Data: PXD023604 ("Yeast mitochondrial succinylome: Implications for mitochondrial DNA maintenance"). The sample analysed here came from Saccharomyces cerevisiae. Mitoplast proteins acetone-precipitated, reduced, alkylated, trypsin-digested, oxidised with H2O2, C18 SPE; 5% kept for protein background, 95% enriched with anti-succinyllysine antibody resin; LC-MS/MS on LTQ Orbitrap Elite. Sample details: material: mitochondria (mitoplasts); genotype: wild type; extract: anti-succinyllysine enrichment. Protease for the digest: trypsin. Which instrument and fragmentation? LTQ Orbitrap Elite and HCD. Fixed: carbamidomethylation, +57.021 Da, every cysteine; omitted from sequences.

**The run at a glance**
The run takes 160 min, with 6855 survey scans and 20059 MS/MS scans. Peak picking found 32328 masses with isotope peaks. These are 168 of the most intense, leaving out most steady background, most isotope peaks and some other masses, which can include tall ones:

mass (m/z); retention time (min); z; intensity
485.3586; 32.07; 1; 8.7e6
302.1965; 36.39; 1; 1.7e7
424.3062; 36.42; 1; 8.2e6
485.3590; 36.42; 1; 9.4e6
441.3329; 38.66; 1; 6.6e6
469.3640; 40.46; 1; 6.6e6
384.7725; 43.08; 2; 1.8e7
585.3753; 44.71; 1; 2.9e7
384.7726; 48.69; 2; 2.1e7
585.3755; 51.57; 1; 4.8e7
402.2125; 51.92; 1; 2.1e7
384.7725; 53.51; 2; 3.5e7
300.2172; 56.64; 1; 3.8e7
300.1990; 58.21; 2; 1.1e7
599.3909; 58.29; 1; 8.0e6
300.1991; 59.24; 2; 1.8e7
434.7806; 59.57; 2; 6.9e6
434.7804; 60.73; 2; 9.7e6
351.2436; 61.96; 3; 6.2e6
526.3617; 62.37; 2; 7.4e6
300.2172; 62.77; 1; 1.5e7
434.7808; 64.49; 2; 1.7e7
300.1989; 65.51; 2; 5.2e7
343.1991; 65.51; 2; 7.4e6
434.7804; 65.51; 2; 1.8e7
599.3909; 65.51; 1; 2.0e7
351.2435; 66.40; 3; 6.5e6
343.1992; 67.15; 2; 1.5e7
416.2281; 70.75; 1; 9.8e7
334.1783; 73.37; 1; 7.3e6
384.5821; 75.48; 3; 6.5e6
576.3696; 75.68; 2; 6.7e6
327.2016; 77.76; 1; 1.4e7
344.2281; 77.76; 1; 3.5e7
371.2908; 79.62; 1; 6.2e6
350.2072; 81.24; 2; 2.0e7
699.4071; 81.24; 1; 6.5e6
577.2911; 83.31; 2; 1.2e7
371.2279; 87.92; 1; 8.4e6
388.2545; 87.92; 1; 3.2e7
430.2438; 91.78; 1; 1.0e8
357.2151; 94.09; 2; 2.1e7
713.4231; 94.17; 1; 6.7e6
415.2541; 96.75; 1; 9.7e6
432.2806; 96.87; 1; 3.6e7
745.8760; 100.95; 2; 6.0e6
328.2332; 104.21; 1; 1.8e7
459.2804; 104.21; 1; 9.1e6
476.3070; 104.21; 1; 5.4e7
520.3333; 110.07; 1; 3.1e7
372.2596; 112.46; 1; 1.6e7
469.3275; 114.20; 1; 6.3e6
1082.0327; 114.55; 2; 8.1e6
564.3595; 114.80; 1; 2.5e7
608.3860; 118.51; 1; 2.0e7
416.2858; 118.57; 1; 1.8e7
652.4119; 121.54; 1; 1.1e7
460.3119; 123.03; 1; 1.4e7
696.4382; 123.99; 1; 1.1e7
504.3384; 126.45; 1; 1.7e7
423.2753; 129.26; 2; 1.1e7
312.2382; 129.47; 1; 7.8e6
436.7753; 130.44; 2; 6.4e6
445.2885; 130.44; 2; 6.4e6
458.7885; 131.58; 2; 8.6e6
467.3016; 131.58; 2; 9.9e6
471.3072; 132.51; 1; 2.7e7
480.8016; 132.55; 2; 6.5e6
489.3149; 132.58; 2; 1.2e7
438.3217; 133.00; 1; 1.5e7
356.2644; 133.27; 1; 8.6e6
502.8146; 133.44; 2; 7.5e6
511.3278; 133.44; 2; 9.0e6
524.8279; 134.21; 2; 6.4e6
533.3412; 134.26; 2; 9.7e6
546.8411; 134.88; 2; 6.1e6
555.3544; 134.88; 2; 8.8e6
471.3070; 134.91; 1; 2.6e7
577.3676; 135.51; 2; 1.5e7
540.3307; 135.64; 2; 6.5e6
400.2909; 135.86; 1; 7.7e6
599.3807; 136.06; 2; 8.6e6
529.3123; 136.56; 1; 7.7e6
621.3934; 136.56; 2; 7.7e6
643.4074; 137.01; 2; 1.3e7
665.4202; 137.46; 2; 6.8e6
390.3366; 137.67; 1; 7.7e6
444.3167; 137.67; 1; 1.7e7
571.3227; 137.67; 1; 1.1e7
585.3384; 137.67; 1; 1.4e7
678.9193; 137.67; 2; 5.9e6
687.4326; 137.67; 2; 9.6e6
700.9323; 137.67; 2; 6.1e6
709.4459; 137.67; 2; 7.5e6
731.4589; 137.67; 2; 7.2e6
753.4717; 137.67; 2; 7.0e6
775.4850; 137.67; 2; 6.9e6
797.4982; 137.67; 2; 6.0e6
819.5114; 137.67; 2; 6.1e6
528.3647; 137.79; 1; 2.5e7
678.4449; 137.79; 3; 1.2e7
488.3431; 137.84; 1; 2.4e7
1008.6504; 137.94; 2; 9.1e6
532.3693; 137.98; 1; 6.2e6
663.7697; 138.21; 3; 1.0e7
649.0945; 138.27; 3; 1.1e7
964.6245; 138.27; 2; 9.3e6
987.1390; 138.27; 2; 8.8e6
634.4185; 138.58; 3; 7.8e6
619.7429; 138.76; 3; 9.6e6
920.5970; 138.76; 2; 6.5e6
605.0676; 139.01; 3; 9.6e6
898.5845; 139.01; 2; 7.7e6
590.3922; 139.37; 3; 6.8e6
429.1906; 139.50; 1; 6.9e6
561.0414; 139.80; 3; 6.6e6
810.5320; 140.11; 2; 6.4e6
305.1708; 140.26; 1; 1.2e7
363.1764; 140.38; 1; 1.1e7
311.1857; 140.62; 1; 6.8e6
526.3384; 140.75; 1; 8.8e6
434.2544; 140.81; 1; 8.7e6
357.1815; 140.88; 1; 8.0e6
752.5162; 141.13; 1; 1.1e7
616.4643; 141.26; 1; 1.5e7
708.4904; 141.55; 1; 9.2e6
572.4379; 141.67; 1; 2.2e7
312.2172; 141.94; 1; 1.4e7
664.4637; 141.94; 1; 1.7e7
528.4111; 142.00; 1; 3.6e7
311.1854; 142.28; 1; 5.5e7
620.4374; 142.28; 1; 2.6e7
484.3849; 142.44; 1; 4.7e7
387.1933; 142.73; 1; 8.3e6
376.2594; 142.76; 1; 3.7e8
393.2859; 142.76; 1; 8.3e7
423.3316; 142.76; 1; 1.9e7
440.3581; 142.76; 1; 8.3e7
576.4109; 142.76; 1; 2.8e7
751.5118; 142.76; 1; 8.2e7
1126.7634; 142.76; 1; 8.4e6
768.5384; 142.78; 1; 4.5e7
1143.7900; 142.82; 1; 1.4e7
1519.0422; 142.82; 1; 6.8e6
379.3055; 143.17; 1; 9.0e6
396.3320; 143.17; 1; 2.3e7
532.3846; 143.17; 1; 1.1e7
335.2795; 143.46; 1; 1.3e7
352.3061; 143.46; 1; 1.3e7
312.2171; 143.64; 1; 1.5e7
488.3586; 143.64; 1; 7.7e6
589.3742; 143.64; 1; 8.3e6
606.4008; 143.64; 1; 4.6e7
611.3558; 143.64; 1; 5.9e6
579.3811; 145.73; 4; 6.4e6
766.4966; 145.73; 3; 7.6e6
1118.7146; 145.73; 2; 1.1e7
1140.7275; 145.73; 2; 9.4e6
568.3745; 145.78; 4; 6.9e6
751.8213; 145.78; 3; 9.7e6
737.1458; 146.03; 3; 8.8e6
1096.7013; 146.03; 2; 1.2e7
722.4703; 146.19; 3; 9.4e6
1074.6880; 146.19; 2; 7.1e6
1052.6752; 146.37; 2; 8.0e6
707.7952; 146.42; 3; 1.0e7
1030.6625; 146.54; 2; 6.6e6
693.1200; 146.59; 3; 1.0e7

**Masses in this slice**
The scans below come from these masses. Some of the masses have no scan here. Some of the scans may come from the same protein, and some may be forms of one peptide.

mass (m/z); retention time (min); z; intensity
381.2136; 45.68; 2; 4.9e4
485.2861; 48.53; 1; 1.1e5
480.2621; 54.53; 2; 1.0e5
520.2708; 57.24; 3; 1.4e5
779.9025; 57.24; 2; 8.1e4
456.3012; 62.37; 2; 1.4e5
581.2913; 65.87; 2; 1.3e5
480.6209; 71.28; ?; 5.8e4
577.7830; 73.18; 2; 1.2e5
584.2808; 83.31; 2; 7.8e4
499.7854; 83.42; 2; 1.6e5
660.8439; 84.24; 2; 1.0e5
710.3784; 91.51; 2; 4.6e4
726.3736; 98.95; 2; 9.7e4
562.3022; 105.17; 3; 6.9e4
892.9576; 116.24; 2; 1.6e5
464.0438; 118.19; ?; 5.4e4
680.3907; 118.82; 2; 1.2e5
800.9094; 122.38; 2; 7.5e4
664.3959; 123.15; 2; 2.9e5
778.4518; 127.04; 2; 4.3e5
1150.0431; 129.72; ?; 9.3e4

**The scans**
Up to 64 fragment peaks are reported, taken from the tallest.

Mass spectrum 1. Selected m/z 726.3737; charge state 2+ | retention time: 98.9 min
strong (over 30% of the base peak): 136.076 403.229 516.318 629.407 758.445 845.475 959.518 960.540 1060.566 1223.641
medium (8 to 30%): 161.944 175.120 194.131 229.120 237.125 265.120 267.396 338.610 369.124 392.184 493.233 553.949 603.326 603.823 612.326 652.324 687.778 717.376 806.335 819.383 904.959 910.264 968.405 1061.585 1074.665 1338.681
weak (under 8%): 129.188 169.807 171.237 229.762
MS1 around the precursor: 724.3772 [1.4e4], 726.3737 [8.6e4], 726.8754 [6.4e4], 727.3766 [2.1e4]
Best match: LDYTNSEIIK(succ)R [0.90]
Explained peaks:
immonium Y	136.076
y1	175.120
b2	229.120
internal-YT-CO	237.125
internal-YT	265.120
b3	392.184
y2	403.229
b4	493.233
y3	516.318
y9-H2O++	603.326
y9++	612.326
y4	629.407
p-H2O++	717.376
y5	758.445
b7-NH3	806.335
y6	845.475
y7	959.518
y8	1060.566
y9	1223.641
y10	1338.681

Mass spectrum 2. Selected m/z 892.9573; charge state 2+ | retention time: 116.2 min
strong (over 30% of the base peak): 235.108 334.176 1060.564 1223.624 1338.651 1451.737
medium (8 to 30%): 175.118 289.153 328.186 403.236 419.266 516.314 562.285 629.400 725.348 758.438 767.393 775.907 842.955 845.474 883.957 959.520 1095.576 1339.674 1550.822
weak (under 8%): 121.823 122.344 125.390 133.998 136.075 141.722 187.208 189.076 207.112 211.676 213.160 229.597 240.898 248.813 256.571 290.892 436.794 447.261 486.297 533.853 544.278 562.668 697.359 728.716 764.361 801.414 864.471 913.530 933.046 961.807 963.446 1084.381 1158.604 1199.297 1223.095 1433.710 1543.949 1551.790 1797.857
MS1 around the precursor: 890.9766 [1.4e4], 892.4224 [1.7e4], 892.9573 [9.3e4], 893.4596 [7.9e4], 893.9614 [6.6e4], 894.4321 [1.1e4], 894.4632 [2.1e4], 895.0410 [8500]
Compared with scan 1, this peptide measures about 333.17 Da heavier. Shared peaks include scan 1's y2, y3, y4, y5, y6, y7, y8 and y9. Moved by the same mass: scan 1's b2 to 562.285 (b5 here), b3 to 725.348 (b6 here).
Best match: YAVLDYTNSEIIK(succ)R [0.90]
Explained peaks:
immonium Y	136.075
y1	175.118
a2	207.112
internal-VL	213.160
b2	235.108
internal-VLD	328.186
b3	334.176
y2	403.236
a4	419.266
b4	447.261
y3	516.314
b5-H2O	544.278
b5	562.285
y4	629.400
a6	697.359
b6	725.348
y5	758.438
y12-NH3++	767.393
y12++	775.907
y6	845.474
p-H2O++	883.957
y7	959.520
y8	1060.564
y9	1223.624
y10	1338.651
y11-H2O	1433.710
y11	1451.737
y12	1550.822

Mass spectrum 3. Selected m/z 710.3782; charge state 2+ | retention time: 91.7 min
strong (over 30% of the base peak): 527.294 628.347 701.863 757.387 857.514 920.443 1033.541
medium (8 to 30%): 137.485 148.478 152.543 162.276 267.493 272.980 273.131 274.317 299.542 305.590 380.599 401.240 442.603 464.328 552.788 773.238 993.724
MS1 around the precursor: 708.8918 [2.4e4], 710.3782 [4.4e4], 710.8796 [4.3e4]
Best match: VSSIIYETPAPSR [0.90]
Explained peaks:
internal-SSII	401.240
y5	527.294
y6	628.347
p-NH3++	701.863
y7	757.387
y8	920.443
y9	1033.541

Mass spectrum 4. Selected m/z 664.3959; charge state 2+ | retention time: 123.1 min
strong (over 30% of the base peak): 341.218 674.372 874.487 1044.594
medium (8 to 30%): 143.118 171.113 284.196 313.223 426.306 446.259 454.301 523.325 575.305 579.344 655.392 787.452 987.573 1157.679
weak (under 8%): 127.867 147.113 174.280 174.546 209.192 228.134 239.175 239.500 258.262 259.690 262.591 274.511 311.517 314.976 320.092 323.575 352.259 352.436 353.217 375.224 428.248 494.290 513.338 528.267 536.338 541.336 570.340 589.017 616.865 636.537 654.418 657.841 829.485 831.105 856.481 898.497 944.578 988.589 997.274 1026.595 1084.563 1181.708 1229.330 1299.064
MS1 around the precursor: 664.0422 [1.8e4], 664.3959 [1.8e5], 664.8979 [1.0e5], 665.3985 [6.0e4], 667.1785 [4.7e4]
Best match: GLLGLSLVEAK(succ)K [0.90]; alternatively GLLGLSLVEAKK(succ) [0.05]
Too few site-determining ions to place the modification firmly.
Explained peaks for the first candidate:
a2	143.118
y1	147.113
b2	171.113
b3	284.196
a4	313.223
b4	341.218
y2	375.224
a5	426.306
y3-H2O	428.248
y3	446.259
b5	454.301
y8++	494.290
a6	513.338
b6-H2O	523.325
internal-VEAK(succ)	528.267
b6	541.336
y10-H2O++	570.340
y4	575.305
y10++	579.344
b7	654.418
p-H2O++	655.392
y5	674.372
y6	787.452
y7-H2O	856.481
y7	874.487
y8	987.573
y9	1044.594
y10	1157.679

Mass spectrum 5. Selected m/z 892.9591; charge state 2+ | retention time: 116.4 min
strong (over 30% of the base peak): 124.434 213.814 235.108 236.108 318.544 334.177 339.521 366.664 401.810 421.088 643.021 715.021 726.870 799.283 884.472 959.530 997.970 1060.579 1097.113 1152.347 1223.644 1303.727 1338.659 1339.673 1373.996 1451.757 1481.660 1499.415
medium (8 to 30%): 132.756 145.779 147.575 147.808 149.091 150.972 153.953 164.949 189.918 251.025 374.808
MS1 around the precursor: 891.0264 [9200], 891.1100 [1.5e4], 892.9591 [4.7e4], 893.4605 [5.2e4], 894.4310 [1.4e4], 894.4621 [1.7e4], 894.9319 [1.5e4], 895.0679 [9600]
Best match: YAVLDYTNSEIIK(succ)R [0.40]; alternatively something else [0.60]
Explained peaks:
b2	235.108
b3	334.177
y7	959.530
y8	1060.579
y9	1223.644
y10	1338.659
y10 isotope	1339.673
y11	1451.757

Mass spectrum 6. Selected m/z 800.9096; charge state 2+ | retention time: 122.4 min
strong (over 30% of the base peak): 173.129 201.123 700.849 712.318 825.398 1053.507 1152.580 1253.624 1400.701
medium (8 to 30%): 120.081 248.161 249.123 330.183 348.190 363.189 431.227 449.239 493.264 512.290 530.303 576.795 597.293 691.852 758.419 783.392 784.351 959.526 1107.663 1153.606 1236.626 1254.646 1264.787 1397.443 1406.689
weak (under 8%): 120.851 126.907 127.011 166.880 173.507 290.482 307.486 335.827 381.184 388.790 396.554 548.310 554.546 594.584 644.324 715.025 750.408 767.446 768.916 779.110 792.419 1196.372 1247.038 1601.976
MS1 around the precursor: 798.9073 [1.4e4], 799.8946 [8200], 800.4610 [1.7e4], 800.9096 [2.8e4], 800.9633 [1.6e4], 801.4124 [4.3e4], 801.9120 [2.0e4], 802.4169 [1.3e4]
Best match: TVFTVK(succ)LDSFDTK [0.99]
Explained peaks:
immonium F	120.081
a2	173.129
b2	201.123
y2	248.161
internal-FT	249.123
b3-H2O	330.183
b3	348.190
y3	363.189
b4-H2O	431.227
b4	449.239
b5-H2O	530.303
b5	548.310
y9++	576.795
y5	597.293
y11-H2O++	691.852
y11++	700.849
y6	712.318
b6-H2O	758.419
y7	825.398
y8	1053.507
y9	1152.580
y10	1253.624
y11	1400.701

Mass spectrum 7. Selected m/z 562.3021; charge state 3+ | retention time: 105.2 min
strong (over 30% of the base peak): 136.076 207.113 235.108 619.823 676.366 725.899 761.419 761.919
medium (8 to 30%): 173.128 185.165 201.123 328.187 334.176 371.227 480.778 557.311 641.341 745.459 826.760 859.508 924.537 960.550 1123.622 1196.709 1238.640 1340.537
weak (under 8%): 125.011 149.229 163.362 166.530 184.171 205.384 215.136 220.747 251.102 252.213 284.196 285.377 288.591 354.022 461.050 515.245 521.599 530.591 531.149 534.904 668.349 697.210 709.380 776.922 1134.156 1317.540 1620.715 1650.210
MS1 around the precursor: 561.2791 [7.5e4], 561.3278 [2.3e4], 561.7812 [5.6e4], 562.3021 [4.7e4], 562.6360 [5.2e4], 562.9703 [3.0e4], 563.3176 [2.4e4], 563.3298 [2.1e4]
Against scan 2, this peptide measures about 100.02 Da lighter. Shared peaks include that scan's b2 and b3. Moved by the same mass: scan 2's y6 to 745.459, y7 to 859.508, y8 to 960.550, y9 to 1123.622, y10 to 1238.640.
Best match: YAVLDYTNSEIIKR [0.99]
Explained peaks:
immonium Y	136.076
a2	207.113
b2	235.108
internal-AVL	284.196
internal-VLD	328.187
b3	334.176
y8++	480.778
y10++	619.823
y11++	676.366
y12++	725.899
y6	745.459
y13++	761.419
y13++ isotope	761.919
y7	859.508
y8	960.550
y9	1123.622
y10	1238.640

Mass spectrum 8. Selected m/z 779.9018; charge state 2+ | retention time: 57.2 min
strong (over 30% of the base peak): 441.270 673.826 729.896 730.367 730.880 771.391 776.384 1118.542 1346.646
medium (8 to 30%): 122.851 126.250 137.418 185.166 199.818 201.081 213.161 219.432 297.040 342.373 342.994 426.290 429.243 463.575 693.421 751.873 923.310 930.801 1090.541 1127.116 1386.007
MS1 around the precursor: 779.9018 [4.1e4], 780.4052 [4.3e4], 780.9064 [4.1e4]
Best match: VLK(succ)ENVAKDDAEK [0.90]
Explained peaks:
a2	185.166
b2	213.161
b3	441.270
y11++	673.826
y12++	730.367
p-NH3++	771.391
y7	776.384
y10	1118.542
y11	1346.646

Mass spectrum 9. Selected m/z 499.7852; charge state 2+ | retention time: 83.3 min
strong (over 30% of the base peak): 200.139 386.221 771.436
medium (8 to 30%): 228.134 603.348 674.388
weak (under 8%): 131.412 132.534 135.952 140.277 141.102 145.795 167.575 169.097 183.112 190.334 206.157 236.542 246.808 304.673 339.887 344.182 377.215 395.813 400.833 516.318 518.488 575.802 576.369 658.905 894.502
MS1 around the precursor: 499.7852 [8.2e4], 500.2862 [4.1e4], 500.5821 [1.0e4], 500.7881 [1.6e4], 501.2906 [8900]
Best match: NLPASEVLR [0.99]
Explained peaks:
internal-PA-CO	141.102
internal-PA	169.097
a2	200.139
b2	228.134
y7-H2O++	377.215
y7++	386.221
y4	516.318
y5	603.348
y6	674.388
y7	771.436

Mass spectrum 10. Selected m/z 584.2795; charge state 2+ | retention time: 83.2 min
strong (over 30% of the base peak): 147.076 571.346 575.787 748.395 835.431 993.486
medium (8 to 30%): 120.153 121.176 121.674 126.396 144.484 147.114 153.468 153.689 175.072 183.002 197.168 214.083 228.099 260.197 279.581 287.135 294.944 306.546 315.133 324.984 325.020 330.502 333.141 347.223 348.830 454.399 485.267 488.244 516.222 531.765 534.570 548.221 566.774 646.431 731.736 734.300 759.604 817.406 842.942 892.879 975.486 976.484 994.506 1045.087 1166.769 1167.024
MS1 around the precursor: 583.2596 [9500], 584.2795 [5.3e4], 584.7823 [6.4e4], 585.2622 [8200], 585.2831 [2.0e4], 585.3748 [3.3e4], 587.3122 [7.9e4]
Best match: unknown

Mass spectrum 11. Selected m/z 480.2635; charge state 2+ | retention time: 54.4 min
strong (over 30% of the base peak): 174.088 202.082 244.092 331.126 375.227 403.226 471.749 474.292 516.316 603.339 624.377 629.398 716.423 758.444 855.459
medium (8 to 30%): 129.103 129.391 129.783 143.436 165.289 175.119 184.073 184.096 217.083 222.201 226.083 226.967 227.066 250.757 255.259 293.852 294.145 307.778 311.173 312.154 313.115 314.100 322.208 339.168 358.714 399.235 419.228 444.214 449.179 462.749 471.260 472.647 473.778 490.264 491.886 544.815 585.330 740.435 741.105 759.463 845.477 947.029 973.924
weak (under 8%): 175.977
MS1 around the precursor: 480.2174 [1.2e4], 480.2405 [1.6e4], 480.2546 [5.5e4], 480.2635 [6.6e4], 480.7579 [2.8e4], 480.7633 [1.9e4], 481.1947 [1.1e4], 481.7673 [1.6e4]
Against scan 1, the neutral mass is about 492.22 Da lighter. The peaks in common include that scan's y1, y2, y3, y4, y5 and y6.
Best match: NSEIIK(succ)R [0.90]
Explained peaks:
a2	174.088
y1	175.119
b2-H2O	184.073
b2	202.082
internal-SE	217.083
b3-H2O	313.115
b3-NH3	314.100
b3	331.126
y2	403.226
b4	444.214
p-H2O++	471.260
p-NH3++	471.749
y3	516.316
y4	629.398
y5-H2O	740.435
y5	758.444
y6	845.477

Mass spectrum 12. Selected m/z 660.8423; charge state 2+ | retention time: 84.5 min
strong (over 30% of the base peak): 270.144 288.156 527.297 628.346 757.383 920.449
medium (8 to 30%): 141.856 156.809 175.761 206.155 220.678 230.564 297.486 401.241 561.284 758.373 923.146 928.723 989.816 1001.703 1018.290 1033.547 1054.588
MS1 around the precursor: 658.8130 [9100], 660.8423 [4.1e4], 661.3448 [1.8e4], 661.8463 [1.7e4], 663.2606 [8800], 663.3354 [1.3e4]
Relative to scan 3, this peptide measures about 99.07 Da lighter. Recurring here: scan 3's y5, y6, y7, y8 and y9.
Best match: SSIIYETPAPSR [0.90]
Explained peaks:
b3-H2O	270.144
b3	288.156
b4	401.241
y5	527.297
y6	628.346
y7	757.383
y8	920.449
y9	1033.547

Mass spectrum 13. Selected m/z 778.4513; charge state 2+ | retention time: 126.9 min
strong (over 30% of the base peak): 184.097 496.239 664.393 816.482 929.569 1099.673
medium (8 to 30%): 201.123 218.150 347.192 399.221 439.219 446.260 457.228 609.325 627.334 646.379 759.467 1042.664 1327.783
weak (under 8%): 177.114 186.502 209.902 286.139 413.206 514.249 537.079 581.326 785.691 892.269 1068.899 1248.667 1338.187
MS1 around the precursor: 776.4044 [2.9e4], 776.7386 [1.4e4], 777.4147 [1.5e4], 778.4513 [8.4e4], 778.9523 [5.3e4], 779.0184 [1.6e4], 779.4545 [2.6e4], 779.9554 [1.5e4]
Best match: EVK(succ)GLLGLSLVEAK [0.99]
Explained peaks:
a2	201.123
y2	218.150
internal-K(succ)G	286.139
y3	347.192
b7++	399.221
b3-H2O	439.219
y4	446.260
b3	457.228
b4-H2O	496.239
b4	514.249
b5-H2O	609.325
b5	627.334
y6	646.379
y12++	664.393
y7	759.467
y8	816.482
y9	929.569
y11	1099.673
y12	1327.783

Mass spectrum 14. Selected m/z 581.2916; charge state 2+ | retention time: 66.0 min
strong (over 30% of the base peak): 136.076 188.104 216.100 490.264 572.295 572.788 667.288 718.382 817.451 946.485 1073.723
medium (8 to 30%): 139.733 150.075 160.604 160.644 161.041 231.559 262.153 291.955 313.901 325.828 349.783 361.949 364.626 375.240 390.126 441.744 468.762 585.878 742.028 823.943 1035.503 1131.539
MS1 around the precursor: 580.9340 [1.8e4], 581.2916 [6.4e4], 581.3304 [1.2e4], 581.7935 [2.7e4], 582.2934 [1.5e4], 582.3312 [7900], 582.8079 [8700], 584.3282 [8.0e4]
Best match: NTEVK(succ)DLSR [0.90]
Explained peaks:
a2	188.104
b2	216.100
y2	262.153
y3	375.240
y4	490.264
p-H2O++	572.295
p-NH3++	572.788
y5	718.382
y6	817.451
y7	946.485

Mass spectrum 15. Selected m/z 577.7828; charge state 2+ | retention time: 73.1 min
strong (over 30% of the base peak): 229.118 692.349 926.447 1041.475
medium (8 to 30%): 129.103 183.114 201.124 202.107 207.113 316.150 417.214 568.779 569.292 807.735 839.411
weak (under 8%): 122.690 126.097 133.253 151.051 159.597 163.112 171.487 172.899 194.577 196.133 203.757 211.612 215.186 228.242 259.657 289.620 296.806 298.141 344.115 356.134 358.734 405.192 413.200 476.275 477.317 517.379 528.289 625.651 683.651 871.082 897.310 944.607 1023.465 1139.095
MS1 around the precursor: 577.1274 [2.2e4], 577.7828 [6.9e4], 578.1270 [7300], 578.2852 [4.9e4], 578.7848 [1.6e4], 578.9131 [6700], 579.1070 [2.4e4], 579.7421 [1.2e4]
Best match: LDSFDTK(succ)TK [0.60]; alternatively LDSFDTKTK(succ) [0.35]
Too few site-determining ions to place the modification firmly.
Explained peaks for the first candidate:
y1-H2O	129.103
a2	201.124
b2	229.118
b3-H2O	298.141
b3	316.150
y3	476.275
p-H2O++	568.779
y5	692.349
y6	839.411
y7	926.447
y8-H2O	1023.465
y8	1041.475

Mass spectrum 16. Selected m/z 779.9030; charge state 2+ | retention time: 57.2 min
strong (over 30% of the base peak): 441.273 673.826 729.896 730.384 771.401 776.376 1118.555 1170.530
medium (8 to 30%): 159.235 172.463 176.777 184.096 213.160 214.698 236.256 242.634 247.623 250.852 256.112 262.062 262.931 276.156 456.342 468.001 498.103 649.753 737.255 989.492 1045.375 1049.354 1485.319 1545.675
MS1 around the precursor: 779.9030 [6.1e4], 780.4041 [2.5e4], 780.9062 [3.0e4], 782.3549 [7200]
Same precursor as scan 8 and at about the same time. The peaks in common include scan 8's b2, b3, y7 and y11++.
Best match: VLK(succ)ENVAKDDAEK [0.90]
Explained peaks:
b2	213.160
y2	276.156
b3	441.273
y11++	673.826
y7	776.376
y9	989.492

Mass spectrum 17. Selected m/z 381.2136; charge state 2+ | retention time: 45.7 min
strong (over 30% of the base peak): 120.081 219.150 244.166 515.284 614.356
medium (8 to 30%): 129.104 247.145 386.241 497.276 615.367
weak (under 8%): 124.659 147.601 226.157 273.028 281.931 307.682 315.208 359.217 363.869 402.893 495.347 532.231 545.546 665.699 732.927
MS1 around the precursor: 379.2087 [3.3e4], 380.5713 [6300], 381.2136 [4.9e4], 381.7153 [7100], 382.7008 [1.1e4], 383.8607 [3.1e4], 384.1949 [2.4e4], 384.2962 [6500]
Best match: FVEAAPK [0.99]
Explained peaks:
immonium F	120.081
y1-H2O	129.104
a2	219.150
y2-H2O	226.157
y2	244.166
b2	247.145
y6++	307.682
y4	386.241
y5-H2O	497.276
y5	515.284
y6	614.356

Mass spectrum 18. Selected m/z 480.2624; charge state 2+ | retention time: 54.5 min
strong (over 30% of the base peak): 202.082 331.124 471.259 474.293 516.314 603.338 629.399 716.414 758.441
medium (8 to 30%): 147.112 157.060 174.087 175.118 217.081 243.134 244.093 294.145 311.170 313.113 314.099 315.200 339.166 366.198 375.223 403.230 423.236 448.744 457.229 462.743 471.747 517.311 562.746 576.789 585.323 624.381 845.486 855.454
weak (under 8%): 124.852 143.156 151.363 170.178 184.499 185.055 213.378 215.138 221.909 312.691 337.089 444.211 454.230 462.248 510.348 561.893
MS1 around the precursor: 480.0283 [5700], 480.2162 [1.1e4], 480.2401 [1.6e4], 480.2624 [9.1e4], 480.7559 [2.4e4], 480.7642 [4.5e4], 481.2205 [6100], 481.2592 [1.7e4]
The same precursor as scan 11 and at about the same time. Recurring here: scan 11's b2, b3, b4, y1, y2, y3, y4 and y5.
Best match: NSEIIK(succ)R [0.90]
Explained peaks:
a2	174.087
y1	175.118
b2-NH3	185.055
b2	202.082
internal-EI-CO	215.138
internal-SE	217.081
internal-EI	243.134
b3-H2O	313.113
b3-NH3	314.099
y4++	315.200
b3	331.124
y2	403.230
y6++	423.236
b4	444.211
p-H2O++	471.259
p-NH3++	471.747
y3	516.314
y4	629.399
y5	758.441

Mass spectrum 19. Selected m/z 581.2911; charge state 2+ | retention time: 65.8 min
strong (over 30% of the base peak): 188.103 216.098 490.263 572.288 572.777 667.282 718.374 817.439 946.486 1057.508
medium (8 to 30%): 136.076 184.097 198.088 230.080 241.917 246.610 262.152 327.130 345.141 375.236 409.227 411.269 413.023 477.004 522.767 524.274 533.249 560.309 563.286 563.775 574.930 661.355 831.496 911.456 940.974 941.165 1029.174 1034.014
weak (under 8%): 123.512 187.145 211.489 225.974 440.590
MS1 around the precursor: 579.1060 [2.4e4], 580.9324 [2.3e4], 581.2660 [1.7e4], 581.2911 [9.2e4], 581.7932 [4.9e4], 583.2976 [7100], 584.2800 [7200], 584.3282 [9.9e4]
Same precursor as scan 14 and at about the same time. Recurring here: scan 14's b2, y2, y3, y4, y5, y6 and y7.
Best match: NTEVK(succ)DLSR [0.90]
Explained peaks:
a2	188.103
b2-H2O	198.088
b2	216.098
y2	262.152
b3-H2O	327.130
b3	345.141
y3	375.236
y6++	409.227
y4	490.263
y8++	524.274
p-H2O++	572.288
p-NH3++	572.777
y5	718.374
y6	817.439
y7	946.486

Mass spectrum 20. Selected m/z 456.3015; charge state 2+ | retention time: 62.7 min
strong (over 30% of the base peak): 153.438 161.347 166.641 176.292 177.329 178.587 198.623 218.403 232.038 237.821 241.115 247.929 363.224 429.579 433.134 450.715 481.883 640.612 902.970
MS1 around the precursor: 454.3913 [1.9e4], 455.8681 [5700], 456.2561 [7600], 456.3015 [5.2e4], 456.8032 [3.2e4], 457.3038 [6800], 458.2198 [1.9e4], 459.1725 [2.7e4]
Best match: unassigned

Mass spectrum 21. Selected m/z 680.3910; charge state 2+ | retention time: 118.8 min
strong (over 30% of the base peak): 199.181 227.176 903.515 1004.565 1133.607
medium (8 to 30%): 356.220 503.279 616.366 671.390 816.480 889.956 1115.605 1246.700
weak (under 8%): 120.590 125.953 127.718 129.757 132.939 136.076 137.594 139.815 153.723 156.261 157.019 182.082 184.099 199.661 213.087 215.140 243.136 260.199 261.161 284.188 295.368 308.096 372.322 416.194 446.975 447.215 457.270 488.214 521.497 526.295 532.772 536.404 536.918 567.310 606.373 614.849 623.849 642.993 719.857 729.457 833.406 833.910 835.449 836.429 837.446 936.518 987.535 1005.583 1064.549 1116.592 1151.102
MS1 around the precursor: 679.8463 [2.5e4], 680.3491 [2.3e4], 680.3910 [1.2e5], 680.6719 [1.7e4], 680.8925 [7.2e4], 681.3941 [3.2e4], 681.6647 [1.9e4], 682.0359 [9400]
Best match: LLETSSLINELK [0.99]
Explained peaks:
a2	199.181
internal-LE-CO	215.140
b2	227.176
internal-LE	243.136
y2	260.199
b3	356.220
b4	457.270
y4	503.279
b5-H2O	526.295
y10++	567.310
y11-H2O++	614.849
y5	616.366
y11++	623.849
p-H2O++	671.390
y6	729.457
y7	816.480
y8	903.515
y9-NH3	987.535
y9	1004.565
y10-H2O	1115.605
y10-NH3	1116.592
y10	1133.607
y11	1246.700

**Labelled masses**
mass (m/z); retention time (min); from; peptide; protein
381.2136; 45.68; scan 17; FVEAAPK; MNP1
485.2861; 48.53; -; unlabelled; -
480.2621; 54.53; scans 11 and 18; NSEIIK(succ)R; ILV6
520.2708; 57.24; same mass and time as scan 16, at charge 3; VLK(succ)ENVAKDDAEK; MNP1
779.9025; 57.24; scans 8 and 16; VLK(succ)ENVAKDDAEK; MNP1
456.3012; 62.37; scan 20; unlabelled; -
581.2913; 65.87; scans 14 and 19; NTEVK(succ)DLSR; ILV6
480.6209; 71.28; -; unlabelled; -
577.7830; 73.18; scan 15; LDSFDTK(succ)TK (site uncertain); MNP1
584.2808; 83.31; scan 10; unlabelled; -
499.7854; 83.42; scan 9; NLPASEVLR; ILV6
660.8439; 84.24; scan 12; SSIIYETPAPSR; ILV6
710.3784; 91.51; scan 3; VSSIIYETPAPSR; ILV6
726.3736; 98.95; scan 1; LDYTNSEIIK(succ)R; ILV6
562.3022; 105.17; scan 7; YAVLDYTNSEIIKR; ILV6
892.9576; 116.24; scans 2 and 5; YAVLDYTNSEIIK(succ)R; ILV6
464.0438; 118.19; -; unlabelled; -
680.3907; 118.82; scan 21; LLETSSLINELK; MNP1
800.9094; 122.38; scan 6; TVFTVK(succ)LDSFDTK; MNP1
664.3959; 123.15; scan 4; GLLGLSLVEAK(succ)K (site uncertain); MNP1
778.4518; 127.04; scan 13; EVK(succ)GLLGLSLVEAK; MNP1
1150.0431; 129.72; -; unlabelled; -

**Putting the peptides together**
- Scans 1, 2, 3, 7, 9, 11, 12, 14, 18 and 19: 7 peptides of Acetolactate synthase small subunit, mitochondrial (ILV6, P25605). These scans cover residues 60-72, 112-120, 146-159 and 208-216 of its 309 residues. Scan 5 may belong here too.
- Scans 4, 6, 8, 13, 15, 16, 17 and 21: 7 peptides of Large ribosomal subunit protein bL12m (MNP1, P53163). These scans cover residues 66-77, 125-139 and 145-179 of its 194 residues.